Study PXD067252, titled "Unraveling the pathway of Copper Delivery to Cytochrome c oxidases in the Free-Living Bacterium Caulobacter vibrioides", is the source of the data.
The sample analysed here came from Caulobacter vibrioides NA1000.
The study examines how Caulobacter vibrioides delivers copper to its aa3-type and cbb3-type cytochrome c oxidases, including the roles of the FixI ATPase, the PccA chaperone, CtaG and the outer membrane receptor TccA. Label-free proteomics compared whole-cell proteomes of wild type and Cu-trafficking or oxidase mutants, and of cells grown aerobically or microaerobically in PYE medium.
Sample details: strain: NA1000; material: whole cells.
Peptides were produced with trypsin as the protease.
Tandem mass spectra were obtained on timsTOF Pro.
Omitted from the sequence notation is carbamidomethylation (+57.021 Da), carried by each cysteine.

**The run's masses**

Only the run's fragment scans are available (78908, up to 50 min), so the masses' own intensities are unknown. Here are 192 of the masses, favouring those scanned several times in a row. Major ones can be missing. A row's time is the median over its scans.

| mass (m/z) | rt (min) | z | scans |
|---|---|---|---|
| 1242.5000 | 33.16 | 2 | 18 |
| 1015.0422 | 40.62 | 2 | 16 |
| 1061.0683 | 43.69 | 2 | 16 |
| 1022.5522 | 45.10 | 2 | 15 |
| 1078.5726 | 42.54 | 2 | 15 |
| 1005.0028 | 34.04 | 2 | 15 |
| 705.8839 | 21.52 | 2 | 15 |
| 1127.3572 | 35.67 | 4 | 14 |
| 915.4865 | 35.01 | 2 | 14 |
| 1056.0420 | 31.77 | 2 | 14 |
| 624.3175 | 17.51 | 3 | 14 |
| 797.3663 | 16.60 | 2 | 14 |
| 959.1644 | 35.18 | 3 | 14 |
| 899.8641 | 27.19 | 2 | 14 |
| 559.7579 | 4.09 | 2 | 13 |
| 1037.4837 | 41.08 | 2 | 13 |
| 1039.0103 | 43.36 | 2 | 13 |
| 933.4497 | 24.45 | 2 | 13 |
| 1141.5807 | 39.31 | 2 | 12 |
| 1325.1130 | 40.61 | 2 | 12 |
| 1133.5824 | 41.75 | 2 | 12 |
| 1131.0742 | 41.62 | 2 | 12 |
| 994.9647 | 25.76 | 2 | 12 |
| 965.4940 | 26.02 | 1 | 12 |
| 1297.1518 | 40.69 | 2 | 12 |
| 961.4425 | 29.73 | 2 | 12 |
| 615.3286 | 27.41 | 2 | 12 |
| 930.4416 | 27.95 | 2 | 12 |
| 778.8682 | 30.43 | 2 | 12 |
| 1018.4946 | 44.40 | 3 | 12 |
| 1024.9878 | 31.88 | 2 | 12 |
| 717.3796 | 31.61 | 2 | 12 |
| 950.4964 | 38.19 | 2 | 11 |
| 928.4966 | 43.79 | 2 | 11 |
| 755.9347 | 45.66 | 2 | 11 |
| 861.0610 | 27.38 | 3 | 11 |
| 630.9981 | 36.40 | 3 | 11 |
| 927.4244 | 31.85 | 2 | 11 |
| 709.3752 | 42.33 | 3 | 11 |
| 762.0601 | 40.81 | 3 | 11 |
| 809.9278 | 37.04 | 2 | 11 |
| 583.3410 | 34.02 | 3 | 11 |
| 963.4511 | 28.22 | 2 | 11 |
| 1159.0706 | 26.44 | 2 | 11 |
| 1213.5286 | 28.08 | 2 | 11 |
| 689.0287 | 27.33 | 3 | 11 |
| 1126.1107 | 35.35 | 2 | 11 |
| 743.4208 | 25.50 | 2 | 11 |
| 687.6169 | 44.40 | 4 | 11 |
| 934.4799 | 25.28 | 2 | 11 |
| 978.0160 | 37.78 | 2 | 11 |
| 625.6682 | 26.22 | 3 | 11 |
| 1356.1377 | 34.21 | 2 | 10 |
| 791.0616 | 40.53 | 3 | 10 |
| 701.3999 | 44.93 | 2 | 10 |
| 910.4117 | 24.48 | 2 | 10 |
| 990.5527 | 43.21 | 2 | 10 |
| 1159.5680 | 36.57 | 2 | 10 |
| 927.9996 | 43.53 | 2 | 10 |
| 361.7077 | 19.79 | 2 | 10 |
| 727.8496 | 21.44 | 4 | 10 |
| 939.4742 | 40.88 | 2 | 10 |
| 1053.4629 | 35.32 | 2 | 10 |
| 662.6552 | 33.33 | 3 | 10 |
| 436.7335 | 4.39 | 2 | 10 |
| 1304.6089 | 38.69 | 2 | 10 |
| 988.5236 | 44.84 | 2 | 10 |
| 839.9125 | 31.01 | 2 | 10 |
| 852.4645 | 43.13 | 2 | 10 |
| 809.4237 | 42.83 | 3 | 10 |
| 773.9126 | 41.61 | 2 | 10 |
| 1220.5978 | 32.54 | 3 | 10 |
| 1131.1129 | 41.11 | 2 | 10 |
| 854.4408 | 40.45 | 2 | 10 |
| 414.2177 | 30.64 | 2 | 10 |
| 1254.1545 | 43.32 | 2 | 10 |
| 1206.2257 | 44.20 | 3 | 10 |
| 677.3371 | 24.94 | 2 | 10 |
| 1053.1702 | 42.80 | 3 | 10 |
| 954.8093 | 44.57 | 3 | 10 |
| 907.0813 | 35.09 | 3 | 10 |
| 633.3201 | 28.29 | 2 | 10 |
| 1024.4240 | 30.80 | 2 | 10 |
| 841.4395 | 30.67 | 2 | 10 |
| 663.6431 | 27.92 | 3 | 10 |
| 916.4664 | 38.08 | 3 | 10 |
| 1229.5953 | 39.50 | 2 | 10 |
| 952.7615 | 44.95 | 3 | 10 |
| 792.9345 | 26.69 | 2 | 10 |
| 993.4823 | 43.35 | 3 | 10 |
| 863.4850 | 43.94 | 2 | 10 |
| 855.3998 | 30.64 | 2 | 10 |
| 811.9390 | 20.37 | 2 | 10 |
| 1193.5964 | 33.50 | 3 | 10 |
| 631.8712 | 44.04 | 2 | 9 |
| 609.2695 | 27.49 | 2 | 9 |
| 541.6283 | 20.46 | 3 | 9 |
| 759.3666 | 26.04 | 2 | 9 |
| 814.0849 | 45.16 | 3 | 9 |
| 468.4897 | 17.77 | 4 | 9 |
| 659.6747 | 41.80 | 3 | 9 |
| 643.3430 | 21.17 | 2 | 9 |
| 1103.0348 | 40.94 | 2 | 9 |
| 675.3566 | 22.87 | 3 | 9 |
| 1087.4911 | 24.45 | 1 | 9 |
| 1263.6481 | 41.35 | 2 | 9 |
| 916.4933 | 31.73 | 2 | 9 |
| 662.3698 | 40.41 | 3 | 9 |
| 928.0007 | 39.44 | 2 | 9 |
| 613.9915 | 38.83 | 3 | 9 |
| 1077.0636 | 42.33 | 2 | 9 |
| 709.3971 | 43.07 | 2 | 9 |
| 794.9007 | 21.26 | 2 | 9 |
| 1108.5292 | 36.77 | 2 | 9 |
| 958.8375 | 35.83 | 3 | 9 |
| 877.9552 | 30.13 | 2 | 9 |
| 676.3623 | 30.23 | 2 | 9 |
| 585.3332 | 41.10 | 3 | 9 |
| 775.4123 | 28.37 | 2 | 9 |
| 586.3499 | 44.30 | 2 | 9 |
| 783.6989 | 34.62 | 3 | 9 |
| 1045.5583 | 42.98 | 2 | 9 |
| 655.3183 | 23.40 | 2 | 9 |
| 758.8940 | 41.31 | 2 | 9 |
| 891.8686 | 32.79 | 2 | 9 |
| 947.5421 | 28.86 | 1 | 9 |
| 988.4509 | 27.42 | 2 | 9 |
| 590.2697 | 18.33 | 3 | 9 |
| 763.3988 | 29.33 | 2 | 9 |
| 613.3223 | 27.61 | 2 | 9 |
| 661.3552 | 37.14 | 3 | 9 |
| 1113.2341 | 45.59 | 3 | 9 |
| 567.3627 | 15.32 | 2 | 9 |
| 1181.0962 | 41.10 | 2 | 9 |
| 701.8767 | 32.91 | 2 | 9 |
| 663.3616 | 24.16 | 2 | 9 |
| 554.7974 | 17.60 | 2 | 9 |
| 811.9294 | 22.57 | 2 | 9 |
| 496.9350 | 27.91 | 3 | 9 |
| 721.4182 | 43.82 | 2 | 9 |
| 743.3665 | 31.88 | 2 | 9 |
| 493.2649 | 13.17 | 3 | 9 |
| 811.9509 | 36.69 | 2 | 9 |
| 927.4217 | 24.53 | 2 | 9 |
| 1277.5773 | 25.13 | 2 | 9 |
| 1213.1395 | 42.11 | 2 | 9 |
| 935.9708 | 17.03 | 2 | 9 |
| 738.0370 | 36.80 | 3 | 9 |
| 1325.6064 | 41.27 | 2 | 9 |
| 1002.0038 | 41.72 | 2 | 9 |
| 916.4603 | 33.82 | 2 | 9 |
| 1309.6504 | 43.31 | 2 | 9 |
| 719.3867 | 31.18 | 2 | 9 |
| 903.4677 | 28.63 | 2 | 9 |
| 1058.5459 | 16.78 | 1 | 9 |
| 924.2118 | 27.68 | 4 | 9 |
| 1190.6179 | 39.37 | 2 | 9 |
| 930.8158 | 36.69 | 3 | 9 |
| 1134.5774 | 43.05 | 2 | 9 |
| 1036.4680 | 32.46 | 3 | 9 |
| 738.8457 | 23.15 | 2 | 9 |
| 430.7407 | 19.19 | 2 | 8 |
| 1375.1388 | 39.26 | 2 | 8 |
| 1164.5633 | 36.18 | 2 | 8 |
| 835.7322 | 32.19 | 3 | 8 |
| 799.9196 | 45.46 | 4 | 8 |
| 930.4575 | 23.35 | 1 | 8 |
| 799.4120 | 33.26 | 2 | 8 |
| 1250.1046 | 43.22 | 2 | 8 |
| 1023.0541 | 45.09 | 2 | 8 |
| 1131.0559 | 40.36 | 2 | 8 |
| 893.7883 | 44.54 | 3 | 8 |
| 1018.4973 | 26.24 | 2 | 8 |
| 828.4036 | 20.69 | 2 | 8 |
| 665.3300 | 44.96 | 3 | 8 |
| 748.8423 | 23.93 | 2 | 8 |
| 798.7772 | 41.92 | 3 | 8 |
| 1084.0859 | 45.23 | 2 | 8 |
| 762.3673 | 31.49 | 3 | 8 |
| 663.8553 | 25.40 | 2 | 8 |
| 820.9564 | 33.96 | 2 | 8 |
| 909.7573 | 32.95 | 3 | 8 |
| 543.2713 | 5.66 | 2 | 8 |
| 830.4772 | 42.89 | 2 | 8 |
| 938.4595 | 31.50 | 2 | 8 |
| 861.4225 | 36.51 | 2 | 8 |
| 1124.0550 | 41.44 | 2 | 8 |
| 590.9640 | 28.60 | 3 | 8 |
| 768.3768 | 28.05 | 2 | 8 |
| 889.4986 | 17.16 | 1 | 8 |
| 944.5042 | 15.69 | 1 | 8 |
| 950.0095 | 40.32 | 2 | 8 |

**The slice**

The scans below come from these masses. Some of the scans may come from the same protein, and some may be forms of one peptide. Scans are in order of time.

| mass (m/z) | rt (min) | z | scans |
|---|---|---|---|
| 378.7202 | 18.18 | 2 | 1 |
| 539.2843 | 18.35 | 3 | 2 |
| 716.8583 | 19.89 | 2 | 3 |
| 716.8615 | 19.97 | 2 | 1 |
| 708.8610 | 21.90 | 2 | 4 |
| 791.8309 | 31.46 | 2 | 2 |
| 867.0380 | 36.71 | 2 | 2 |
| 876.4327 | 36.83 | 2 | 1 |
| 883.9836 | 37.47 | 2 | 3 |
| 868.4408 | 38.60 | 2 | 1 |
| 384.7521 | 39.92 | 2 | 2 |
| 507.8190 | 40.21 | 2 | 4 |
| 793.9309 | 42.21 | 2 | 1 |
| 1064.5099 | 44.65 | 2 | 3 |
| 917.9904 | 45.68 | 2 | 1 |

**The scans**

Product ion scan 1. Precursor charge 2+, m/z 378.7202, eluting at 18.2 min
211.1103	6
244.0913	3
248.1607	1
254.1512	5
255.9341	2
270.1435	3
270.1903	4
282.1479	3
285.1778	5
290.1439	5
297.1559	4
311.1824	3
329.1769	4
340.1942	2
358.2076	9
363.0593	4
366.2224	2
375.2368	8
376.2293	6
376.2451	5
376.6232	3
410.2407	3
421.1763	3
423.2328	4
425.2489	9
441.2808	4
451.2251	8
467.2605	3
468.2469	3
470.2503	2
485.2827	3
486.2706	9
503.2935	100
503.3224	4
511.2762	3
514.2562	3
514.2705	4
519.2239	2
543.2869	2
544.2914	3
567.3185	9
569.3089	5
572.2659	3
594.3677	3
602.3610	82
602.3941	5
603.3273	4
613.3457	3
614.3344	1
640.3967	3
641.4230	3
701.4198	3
Possible peptides:
1) GPVQSLR - fairly high, 85%
Peaks accounted for:
- 254.1512: b3
- 270.1903: y2-18
- 358.2076: y3-17
- 375.2368: y3
- 451.2251: b5-18
- 485.2827: y4-18
- 486.2706: y4-17
- 503.2935: y4
- 602.3610: y5

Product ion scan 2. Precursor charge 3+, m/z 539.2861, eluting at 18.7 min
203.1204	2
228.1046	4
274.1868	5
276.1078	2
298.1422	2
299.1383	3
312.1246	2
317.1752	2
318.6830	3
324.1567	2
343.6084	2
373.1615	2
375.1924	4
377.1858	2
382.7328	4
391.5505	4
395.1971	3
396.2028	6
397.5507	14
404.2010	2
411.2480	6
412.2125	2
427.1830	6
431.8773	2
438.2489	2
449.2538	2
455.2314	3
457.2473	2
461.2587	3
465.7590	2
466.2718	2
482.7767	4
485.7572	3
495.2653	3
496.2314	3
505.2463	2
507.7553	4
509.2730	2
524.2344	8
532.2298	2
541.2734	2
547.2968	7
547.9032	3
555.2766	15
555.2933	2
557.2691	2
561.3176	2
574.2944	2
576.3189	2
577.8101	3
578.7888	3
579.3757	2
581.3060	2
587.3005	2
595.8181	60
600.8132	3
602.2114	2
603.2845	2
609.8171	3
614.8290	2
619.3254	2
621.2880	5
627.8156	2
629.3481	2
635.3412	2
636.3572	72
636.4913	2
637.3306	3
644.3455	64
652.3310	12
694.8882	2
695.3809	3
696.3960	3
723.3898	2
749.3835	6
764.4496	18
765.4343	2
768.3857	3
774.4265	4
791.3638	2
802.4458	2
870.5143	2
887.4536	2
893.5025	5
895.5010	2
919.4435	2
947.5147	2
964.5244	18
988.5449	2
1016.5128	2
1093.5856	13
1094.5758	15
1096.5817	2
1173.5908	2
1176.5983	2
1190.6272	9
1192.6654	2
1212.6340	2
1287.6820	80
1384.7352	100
Possible peptides: no reliable match
Some peaks fit a peptide that may have been co-isolated: MVPPPEAEKPQHVR [z=3] - y2 274.1868, y3 411.2480, y5 636.3572, y6 764.4496, y10 1190.6272, y11 1287.6820, y12 1384.7352

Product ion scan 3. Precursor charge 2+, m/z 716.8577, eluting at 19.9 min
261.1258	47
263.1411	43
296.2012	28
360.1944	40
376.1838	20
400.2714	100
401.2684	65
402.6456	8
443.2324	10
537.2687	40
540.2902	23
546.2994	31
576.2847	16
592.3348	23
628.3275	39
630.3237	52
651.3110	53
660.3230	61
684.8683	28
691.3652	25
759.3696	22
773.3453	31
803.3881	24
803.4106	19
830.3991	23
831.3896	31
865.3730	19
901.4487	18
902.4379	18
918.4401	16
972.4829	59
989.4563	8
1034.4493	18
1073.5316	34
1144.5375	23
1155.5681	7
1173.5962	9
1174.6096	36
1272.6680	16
Possible peptides:
1) IM[+15.9949]VTAAAEDDPKR - high, 99%
Peaks accounted for:
- 261.1258: b2
- 296.2012: b3-64
- 360.1944: b3
- 400.2714: y3
- 443.2324: b4-18
- 537.2687: y10(2+)
- 628.3275: y12-64(2+)
- 630.3237: y5
- 651.3110: y12-18(2+)
- 660.3230: y12(2+)
- 684.8683: p-64(2+)
- 759.3696: y6
- 803.3881: b8
- 830.3991: y7
- 901.4487: y8
- 918.4401: b9
- 972.4829: y9
- 1073.5316: y10
- 1155.5681: y11-17

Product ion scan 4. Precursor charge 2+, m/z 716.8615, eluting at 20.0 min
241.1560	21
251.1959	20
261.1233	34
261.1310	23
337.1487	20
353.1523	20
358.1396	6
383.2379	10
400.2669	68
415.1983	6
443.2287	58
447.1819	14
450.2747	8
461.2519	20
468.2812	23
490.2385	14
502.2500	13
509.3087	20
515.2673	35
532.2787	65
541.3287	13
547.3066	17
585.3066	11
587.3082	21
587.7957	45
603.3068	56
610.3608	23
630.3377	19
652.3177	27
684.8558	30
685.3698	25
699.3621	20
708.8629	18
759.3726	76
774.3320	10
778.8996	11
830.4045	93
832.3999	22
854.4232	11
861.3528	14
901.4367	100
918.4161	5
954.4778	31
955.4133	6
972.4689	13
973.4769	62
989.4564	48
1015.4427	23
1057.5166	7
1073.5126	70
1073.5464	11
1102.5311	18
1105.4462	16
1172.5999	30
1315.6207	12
The same precursor as scan 3 and at about the same time. The peaks in common include that scan's b2, y3, y6, y7, y8, y9 and y10.
Possible peptides:
1) IM[+15.9949]VTAAAEDDPKR - high, 99%
Peaks accounted for:
- 261.1233: b2
- 383.2379: y3-17
- 400.2669: y3
- 443.2287: b4-18
- 461.2519: b4
- 468.2812: b5-64
- 532.2787: b5
- 585.3066: b6-18
- 603.3068: b6
- 684.8558: p-64(2+)
- 759.3726: y6
- 830.4045: y7
- 854.4232: b9-64
- 901.4367: y8
- 918.4161: b9
- 954.4778: y9-18
- 972.4689: y9
- 1015.4427: b10-18
- 1073.5126: y10
- 1172.5999: y11

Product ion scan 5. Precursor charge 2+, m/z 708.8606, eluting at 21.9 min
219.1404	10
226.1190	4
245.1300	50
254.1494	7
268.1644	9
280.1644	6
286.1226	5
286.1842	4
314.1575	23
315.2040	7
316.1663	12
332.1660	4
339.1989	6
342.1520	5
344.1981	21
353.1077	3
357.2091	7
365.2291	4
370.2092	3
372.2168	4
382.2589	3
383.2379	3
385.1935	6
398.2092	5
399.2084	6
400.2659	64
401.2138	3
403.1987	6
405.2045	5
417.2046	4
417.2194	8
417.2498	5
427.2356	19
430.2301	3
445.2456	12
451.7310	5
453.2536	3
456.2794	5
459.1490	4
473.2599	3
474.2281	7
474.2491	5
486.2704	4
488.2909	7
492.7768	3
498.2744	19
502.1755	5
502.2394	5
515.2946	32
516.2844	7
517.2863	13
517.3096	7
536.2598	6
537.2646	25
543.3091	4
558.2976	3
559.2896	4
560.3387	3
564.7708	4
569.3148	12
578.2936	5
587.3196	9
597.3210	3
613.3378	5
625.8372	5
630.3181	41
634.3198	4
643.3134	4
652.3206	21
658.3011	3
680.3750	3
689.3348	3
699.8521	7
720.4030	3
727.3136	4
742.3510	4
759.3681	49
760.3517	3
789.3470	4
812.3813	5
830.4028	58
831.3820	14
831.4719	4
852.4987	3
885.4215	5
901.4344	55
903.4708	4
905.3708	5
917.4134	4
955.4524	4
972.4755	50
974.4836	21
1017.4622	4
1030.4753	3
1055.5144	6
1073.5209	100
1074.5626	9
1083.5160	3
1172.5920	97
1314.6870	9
Relative to scan 3, this peptide measures about 15.99 Da lighter. Recurring here: scan 3's y3, y5, y6, y7, y8, y9, y10 and y10(2+). Shifted by that mass, divided by the ion's charge: that scan's b2 to 245.1300, b3 to 344.1981, y12(2+) to 652.3206.
Possible peptides:
1) IMVTAAAEDDPKR - high, 99%
Peaks accounted for:
- 245.1300: b2
- 286.1842: y2-17
- 332.1660: int(MVT)
- 344.1981: b3
- 382.2589: y3-18
- 383.2379: y3-17
- 400.2659: y3
- 403.1987: int(MVTA)
- 417.2498: a4
- 427.2356: b4-18
- 445.2456: b4
- 488.2909: a5
- 498.2744: b5-18
- 515.2946: y4
- 516.2844: b5
- 537.2646: y10(2+)
- 569.3148: b6-18
- 578.2936: y11-17(2+)
- 587.3196: b6
- 630.3181: y5
- 643.3134: y12-18(2+)
- 652.3206: y12(2+)
- 699.8521: p-18(2+)
- 742.3510: y6-17
- 759.3681: y6
- 812.3813: y7-18
- 830.4028: y7
- 901.4344: y8
- 955.4524: y9-17
- 972.4755: y9
- 1017.4622: b10
- 1055.5144: y10-18
- 1073.5209: y10
- 1172.5920: y11

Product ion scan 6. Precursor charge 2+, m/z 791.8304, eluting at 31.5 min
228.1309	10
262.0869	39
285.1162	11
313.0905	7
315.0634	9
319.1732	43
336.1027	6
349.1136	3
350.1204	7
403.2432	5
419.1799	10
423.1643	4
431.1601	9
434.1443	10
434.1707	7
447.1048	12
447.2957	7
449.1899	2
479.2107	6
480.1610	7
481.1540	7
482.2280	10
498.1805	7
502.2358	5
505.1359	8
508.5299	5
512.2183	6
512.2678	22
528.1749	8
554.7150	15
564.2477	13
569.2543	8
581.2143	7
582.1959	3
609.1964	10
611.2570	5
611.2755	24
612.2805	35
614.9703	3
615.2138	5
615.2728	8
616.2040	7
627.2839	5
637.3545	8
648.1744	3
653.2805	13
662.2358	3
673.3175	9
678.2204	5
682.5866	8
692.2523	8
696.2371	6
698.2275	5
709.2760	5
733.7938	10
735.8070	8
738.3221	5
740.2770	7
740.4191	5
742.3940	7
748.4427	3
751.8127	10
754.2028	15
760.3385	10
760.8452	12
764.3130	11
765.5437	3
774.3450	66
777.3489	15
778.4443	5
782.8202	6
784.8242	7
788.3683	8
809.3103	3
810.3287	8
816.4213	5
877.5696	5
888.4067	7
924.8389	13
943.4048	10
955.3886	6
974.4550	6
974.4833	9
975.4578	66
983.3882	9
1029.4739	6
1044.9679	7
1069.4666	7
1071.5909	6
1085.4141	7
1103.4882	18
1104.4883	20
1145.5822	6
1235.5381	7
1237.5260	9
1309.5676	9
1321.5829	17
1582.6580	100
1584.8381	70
Possible peptides:
1) NM[+15.9949]SMESLYEYGSR - high, 98%
Peaks accounted for:
- 262.0869: b2
- 285.1162: b3-64
- 319.1732: y3
- 349.1136: b3
- 479.2107: y8-17(2+)
- 480.1610: b4
- 482.2280: y4
- 609.1964: b5
- 611.2755: y5
- 678.2204: b6-18
- 696.2371: b6
- 774.3450: y6
- 782.8202: p-18(2+)
- 809.3103: b7
- 974.4550: y8
- 1103.4882: y9
- 1104.4883: y9 M+1
- 1321.5829: y11

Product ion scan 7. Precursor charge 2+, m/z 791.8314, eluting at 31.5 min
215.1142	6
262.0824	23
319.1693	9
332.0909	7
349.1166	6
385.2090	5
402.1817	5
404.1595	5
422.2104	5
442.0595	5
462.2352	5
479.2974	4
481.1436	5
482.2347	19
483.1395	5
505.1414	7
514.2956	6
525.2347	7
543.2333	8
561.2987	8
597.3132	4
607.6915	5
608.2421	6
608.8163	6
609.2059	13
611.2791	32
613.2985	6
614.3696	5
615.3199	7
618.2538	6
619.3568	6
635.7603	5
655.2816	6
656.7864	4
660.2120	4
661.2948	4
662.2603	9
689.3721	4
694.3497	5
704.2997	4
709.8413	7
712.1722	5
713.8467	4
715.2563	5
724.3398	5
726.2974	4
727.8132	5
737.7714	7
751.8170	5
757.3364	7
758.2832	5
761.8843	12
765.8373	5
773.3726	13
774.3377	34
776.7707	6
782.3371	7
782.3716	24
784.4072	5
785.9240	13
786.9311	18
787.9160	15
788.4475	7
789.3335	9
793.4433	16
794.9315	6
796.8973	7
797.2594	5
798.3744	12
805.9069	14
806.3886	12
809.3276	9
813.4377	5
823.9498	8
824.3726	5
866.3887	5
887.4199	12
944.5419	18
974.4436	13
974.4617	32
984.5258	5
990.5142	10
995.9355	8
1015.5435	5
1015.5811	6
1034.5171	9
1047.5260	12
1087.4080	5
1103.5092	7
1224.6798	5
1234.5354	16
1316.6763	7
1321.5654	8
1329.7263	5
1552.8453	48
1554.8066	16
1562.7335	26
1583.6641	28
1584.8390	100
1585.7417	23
The same precursor as scan 6 and at about the same time. Recurring here: scan 6's b7, y3, y4, y5, y6, y8, y9 and y11.
Possible peptides:
1) NM[+15.9949]SMESLYEYGSR - high, 99%
Peaks accounted for:
- 262.0824: b2
- 319.1693: y3
- 332.0909: b3-17
- 349.1166: b3
- 482.2347: y4
- 609.2059: b5
- 611.2791: y5
- 661.2948: y11(2+)
- 726.2974: y12-17(2+)
- 774.3377: y6
- 809.3276: b7
- 887.4199: y7
- 974.4617: y8
- 1103.5092: y9
- 1234.5354: y10
- 1321.5654: y11

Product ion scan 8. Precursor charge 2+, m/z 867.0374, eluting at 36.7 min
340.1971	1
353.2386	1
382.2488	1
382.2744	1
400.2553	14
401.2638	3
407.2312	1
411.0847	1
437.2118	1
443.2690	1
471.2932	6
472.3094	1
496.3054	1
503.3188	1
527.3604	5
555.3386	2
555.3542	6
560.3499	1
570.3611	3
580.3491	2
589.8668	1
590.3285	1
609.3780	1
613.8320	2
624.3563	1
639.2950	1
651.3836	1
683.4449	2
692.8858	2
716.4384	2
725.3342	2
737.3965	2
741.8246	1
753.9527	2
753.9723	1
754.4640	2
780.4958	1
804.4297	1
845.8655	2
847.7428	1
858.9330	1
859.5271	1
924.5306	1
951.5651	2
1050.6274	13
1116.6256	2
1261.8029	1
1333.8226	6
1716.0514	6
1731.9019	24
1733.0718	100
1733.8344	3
Possible peptides:
1) LLSQLKPNGVLVAPVGK - high, 99%
Peaks accounted for:
- 340.1971: int(KPN)
- 400.2553: y4
- 471.2932: y5
- 555.3542: b5
- 570.3611: y6
- 580.3491: int(PNGVLV)
- 589.8668: y12(2+)
- 683.4449: b6
- 753.9527: y15(2+)
- 780.4958: b7
- 951.5651: b9
- 1050.6274: b10
- 1333.8226: b13
- 1733.0718: p

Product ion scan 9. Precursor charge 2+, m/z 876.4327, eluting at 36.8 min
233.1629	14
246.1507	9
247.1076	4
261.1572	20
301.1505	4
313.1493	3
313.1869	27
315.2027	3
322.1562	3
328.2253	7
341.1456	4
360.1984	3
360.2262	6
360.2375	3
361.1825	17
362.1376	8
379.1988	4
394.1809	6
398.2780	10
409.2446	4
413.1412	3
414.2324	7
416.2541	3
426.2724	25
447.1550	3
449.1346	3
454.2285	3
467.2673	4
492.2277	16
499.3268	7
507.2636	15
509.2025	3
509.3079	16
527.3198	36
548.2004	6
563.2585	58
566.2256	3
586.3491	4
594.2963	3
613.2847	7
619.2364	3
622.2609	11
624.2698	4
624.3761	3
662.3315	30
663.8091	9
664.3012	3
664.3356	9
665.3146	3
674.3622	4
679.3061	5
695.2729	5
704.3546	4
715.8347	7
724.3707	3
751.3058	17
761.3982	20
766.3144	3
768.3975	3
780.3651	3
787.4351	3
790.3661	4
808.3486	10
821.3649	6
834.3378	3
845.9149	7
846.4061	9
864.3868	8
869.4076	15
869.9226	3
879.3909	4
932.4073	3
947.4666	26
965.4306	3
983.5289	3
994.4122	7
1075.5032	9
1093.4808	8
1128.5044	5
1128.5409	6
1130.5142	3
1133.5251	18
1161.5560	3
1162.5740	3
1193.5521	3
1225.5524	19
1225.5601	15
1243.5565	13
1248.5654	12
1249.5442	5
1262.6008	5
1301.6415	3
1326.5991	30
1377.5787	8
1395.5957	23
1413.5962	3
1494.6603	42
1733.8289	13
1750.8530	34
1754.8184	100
Possible peptides:
1) AQLITPYTLEANDM[+15.9949]R - high, 99%
Peaks accounted for:
- 313.1869: b3
- 322.1562: y2
- 328.2253: int(LIT)
- 398.2780: a4
- 409.2446: b4-17
- 426.2724: b4
- 499.3268: a5
- 509.3079: b5-18
- 527.3198: b5
- 613.2847: y10(2+)
- 622.2609: y5
- 624.3761: b6
- 663.8091: y11(2+)
- 751.3058: y6
- 787.4351: b7
- 864.3868: y7
- 965.4306: y8
- 1128.5044: y9
- 1161.5560: y10-64
- 1225.5524: y10
- 1262.6008: y11-64
- 1326.5991: y11

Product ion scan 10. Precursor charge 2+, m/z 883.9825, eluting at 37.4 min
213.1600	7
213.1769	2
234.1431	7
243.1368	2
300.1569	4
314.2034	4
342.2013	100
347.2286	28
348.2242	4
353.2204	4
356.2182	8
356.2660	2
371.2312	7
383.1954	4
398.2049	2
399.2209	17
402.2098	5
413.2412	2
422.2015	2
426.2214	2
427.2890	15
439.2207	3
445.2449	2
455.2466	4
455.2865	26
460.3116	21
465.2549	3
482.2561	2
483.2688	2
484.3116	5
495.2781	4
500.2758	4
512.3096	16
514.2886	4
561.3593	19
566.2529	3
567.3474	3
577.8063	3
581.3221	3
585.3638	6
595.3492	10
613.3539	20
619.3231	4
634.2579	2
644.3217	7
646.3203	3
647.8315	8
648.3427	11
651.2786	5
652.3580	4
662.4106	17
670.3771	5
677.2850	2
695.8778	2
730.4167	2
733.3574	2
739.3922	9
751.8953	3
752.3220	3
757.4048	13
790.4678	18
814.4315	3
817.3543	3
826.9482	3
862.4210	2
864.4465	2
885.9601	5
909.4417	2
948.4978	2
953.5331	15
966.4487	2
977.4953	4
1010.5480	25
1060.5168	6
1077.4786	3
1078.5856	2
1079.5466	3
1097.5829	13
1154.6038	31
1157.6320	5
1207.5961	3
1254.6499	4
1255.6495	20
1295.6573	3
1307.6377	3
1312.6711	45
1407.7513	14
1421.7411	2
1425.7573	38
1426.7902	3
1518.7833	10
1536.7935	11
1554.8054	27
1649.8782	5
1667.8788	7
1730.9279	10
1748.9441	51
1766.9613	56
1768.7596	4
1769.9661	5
Possible peptides:
1) VLEIGTGSGYQTTILSK - high, 99%
Peaks accounted for:
- 213.1600: b2
- 234.1431: y2
- 300.1569: int(EIG)
- 314.2034: a3
- 342.2013: b3
- 347.2286: y3
- 356.2182: int(LEI)
- 413.2412: int(LEIG)
- 427.2890: a4
- 455.2865: b4
- 460.3116: y4
- 484.3116: a5
- 512.3096: b5
- 561.3593: y5
- 577.8063: y11(2+)
- 585.3638: a6
- 595.3492: b6-18
- 613.3539: b6
- 619.3231: y12-18(2+)
- 647.8315: y13-18(2+)
- 652.3580: b7-18
- 662.4106: y6
- 670.3771: b7
- 739.3922: b8-18
- 757.4048: b8
- 790.4678: y7
- 814.4315: b9
- 953.5331: y8
- 977.4953: b10
- 1010.5480: y9
- 1097.5829: y10
- 1154.6038: y11
- 1255.6495: y12
- 1295.6573: y13-17
- 1307.6377: b13
- 1312.6711: y13
- 1407.7513: y14-18
- 1425.7573: y14
- 1536.7935: y15-18
- 1554.8054: y15
- 1649.8782: y16-18
- 1667.8788: y16
- 1766.9613: p

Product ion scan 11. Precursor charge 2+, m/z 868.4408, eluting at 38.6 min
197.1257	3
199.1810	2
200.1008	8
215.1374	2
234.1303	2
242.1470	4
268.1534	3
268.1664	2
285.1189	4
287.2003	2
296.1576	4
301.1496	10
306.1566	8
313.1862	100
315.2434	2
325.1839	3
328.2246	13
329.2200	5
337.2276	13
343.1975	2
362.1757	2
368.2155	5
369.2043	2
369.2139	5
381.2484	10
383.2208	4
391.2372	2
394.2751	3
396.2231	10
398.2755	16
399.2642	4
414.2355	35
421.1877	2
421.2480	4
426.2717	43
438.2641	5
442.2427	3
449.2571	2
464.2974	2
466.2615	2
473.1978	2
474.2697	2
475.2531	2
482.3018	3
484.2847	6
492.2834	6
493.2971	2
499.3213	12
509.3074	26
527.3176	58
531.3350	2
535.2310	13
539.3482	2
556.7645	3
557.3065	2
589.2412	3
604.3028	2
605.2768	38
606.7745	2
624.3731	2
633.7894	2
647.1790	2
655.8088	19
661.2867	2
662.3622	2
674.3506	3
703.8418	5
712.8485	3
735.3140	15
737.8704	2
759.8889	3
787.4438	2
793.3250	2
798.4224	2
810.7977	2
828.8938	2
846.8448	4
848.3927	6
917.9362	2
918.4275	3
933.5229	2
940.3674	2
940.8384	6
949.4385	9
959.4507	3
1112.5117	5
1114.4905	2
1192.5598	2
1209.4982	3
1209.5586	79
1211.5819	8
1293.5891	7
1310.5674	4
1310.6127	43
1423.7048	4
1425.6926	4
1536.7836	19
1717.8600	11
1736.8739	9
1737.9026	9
Compared with scan 9, the neutral mass is about 15.98 Da lighter. Shared peaks include scan 9's b3, b4, b5, b6 and b7. Moved by the same mass: scan 9's y6 to 735.3140, y7 to 848.3927, y8 to 949.4385, y9 to 1112.5117, y10 to 1209.5586.
Possible peptides:
1) AQLITPYTLEANDMR - high, 99%
Peaks accounted for:
- 200.1008: b2
- 215.1374: int(IT)
- 296.1576: b3-17
- 306.1566: y2
- 313.1862: b3
- 328.2246: int(LIT)
- 398.2755: a4
- 421.1877: y3
- 426.2717: b4
- 475.2531: int(ITPY)
- 509.3074: b5-18
- 527.3176: b5
- 535.2310: y4
- 556.7645: y9(2+)
- 589.2412: y5-17
- 604.3028: int(PYTLE)
- 605.2768: y10(2+)
- 624.3731: b6
- 655.8088: y11(2+)
- 703.8418: y12-17(2+)
- 735.3140: y6
- 759.8889: y13-18(2+)
- 787.4438: b7
- 848.3927: y7
- 949.4385: y8
- 1112.5117: y9
- 1209.5586: y10
- 1293.5891: y11-17
- 1310.6127: y11
- 1423.7048: y12
- 1536.7836: y13

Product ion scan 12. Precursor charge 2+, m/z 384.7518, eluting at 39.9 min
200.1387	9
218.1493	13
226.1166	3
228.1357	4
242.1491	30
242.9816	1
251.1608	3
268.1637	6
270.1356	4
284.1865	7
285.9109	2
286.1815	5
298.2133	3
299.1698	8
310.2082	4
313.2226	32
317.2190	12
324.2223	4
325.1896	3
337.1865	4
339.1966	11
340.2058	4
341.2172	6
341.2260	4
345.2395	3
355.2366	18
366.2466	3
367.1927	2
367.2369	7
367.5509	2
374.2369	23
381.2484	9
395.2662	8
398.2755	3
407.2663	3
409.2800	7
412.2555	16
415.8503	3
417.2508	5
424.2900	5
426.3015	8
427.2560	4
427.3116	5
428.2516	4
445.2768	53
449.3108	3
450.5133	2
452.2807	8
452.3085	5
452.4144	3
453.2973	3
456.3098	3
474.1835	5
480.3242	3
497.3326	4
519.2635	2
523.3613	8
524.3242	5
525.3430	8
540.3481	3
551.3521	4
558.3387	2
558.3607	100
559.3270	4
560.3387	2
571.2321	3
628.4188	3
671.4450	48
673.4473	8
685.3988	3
Possible peptides:
1) PLLAGVAK - high, 99%
Peaks accounted for:
- 200.1387: y2-18
- 218.1493: y2
- 228.1357: int(AGV)
- 242.1491: int(LAG)
- 298.2133: int(LLA)
- 299.1698: int(AGVA)
- 317.2190: y3
- 324.2223: b3
- 341.2172: int(LAGV)
- 374.2369: y4
- 395.2662: b4
- 424.2900: a5
- 428.2516: y5-17
- 445.2768: y5
- 452.2807: b5
- 523.3613: a6
- 551.3521: b6
- 558.3607: y6
- 671.4450: y7

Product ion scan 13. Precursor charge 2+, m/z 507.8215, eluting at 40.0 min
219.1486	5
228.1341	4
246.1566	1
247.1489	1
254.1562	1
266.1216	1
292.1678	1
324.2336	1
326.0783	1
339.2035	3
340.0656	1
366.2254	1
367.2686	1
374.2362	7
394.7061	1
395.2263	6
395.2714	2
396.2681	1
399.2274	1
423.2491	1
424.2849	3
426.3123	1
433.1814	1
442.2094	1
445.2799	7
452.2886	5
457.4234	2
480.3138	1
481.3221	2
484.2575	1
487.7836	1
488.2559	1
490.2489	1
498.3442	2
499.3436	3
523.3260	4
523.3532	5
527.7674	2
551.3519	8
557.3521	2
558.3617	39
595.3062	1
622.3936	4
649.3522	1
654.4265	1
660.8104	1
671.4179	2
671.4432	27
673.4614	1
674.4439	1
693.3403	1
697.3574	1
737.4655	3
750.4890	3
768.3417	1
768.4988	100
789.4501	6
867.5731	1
Against scan 12, this peptide measures about 246.14 Da heavier. Shared peaks include that scan's y4, y5, y6 and y7.
Possible peptides:
1) FVPLLAGVAK - high, 99%
Peaks accounted for:
- 219.1486: a2
- 228.1341: int(AGV)
- 247.1489: b2
- 374.2362: y4
- 445.2799: y5
- 452.2886: int(PLLAG)
- 551.3519: int(PLLAGV)
- 558.3617: y6
- 654.4265: y7-17
- 671.4432: y7
- 768.4988: y8
- 867.5731: y9

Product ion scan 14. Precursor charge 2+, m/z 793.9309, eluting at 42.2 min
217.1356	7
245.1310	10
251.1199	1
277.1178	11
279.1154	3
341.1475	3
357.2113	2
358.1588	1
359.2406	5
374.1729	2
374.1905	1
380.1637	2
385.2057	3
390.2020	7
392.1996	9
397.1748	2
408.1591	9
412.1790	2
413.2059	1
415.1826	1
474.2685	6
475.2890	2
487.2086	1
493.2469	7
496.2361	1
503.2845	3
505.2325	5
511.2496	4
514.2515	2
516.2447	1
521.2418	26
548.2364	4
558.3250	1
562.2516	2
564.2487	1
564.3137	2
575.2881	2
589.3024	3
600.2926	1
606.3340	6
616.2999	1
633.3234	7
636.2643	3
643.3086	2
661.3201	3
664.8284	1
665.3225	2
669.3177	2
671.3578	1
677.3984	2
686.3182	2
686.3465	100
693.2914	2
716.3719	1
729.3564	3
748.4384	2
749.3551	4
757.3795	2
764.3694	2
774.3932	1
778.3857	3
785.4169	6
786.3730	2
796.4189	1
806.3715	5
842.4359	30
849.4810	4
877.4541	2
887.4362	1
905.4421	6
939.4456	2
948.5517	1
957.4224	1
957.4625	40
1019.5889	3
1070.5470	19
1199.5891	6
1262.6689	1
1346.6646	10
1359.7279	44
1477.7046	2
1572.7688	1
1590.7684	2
Possible peptides:
1) NIPAGDAVTALQAFAK - fairly high, 90%
Peaks accounted for:
- 564.3137: y5
- 671.3578: y14-18(2+)
- 677.3984: y6
- 748.4384: y7
- 785.4169: p-17(2+)
- 849.4810: y8
- 948.5517: y9
- 1019.5889: y10
- 1262.6689: y13
- 1359.7279: y14

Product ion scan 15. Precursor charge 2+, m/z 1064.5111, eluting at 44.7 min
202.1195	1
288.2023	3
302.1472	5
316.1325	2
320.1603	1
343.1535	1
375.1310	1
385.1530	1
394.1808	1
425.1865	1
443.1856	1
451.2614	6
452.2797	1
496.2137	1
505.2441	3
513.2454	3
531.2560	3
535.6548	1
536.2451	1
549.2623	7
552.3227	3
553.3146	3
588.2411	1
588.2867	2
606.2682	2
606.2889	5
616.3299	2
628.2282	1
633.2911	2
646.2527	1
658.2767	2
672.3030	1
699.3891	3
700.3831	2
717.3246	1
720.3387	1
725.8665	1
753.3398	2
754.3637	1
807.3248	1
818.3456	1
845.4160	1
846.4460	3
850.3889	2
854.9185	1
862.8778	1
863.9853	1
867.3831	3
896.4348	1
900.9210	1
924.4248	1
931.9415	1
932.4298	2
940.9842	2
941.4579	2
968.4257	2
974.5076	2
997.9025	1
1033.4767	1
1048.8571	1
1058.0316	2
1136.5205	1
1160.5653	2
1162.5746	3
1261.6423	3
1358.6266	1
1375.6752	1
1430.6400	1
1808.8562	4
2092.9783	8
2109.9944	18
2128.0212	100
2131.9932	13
Possible peptides:
1) FTATQGFNTGEQFFTYLR - high, 99%
Peaks accounted for:
- 288.2023: y2
- 302.1472: b3-18
- 320.1603: b3
- 451.2614: y3
- 531.2560: b5-18
- 549.2623: b5
- 552.3227: y4
- 588.2867: b6-18
- 606.2889: b6
- 699.3891: y5
- 845.4160: y14-18(2+)
- 846.4460: y6
- 850.3889: b8-17
- 867.3831: b8
- 896.4348: y15-17(2+)
- 931.9415: y16-17(2+)
- 974.5076: y7
- 1136.5205: b11-18
- 1160.5653: y9
- 1261.6423: y10
- 1358.6266: y11-17
- 1375.6752: y11
- 1808.8562: y15
- 2128.0212: p

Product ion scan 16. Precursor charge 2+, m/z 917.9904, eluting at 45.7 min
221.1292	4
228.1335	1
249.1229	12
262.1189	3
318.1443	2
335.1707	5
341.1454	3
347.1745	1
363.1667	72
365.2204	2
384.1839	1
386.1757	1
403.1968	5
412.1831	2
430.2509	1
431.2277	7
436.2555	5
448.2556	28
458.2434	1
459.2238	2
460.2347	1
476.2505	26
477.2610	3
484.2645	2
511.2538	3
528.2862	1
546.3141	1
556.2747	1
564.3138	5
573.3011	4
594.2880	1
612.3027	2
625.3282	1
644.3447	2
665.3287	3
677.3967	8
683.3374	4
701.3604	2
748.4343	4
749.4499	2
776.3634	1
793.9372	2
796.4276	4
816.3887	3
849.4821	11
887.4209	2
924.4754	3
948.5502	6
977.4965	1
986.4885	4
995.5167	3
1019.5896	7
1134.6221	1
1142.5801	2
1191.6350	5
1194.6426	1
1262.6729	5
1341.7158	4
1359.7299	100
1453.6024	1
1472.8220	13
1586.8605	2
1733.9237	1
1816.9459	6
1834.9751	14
Against scan 14, this peptide measures about 248.12 Da heavier. The peaks in common include scan 14's y5, y6, y7, y8, y9, y10, y13 and y14.
Possible peptides:
1) TFNIPAGDAVTALQAFAK - high, 99%
Peaks accounted for:
- 221.1292: a2
- 228.1335: int(NI)
- 249.1229: b2
- 262.1189: int(FN)
- 335.1707: a3
- 341.1454: int(PAGD)
- 363.1667: b3
- 365.2204: y3
- 412.1831: int(PAGDA)
- 436.2555: y4
- 448.2556: a4
- 458.2434: b4-18
- 459.2238: b4-17
- 476.2505: b4
- 511.2538: int(PAGDAV)
- 556.2747: b5-17
- 564.3138: y5
- 573.3011: b5
- 644.3447: b6
- 677.3967: y6
- 701.3604: b7
- 748.4343: y7
- 793.9372: y16(2+)
- 816.3887: b8
- 849.4821: y8
- 887.4209: b9
- 948.5502: y9
- 986.4885: b10
- 1019.5896: y10
- 1134.6221: y11
- 1191.6350: y12
- 1262.6729: y13
- 1341.7158: y14-18
- 1359.7299: y14
- 1472.8220: y15
- 1586.8605: y16
- 1733.9237: y17
- 1834.9751: p

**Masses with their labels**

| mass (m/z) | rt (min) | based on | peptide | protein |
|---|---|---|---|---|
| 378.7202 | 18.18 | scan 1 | GPVQSLR | pcm |
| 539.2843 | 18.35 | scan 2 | unknown | - |
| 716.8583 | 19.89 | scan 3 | IM[+15.9949]VTAAAEDDPKR | pcm |
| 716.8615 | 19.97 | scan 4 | IM[+15.9949]VTAAAEDDPKR | pcm |
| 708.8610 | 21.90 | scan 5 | IMVTAAAEDDPKR | pcm |
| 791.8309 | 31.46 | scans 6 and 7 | NM[+15.9949]SMESLYEYGSR | Chitooligosaccharide deacetylase (A0A0H3CB99) |
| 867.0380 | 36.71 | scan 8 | LLSQLKPNGVLVAPVGK | pcm |
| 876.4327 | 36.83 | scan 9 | AQLITPYTLEANDM[+15.9949]R | Chitooligosaccharide deacetylase (A0A0H3CB99) |
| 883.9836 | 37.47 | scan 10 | VLEIGTGSGYQTTILSK | pcm |
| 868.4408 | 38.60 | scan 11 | AQLITPYTLEANDMR | Chitooligosaccharide deacetylase (A0A0H3CB99) |
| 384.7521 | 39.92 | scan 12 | PLLAGVAK | pcm |
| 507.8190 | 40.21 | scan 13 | FVPLLAGVAK | pcm |
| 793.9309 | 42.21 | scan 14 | NIPAGDAVTALQAFAK | TonB-dependent outer membrane receptor (A0A0H3C8G9) |
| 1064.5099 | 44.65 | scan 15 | FTATQGFNTGEQFFTYLR | Chitooligosaccharide deacetylase (A0A0H3CB99) |
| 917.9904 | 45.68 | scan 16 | TFNIPAGDAVTALQAFAK | TonB-dependent outer membrane receptor (A0A0H3C8G9) |

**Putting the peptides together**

- Scans 1, 3, 4, 5, 8, 10, 12 and 13: 6 peptides of Protein-L-isoaspartate O-methyltransferase (pcm, B8GX51). These scans cover residues 89-105, 155-191 and 211-220 of its 222 residues.
- Scans 6, 7, 9, 11 and 15: 3 peptides of Chitooligosaccharide deacetylase (CCNA_02688, A0A0H3CB99). These scans cover residues 66-78 and 201-233 of its 304 residues.
- Scans 14 and 16: 2 peptides of TonB-dependent outer membrane receptor (CCNA_01034, A0A0H3C8G9). These scans cover residues 35-52 of its 1094 residues.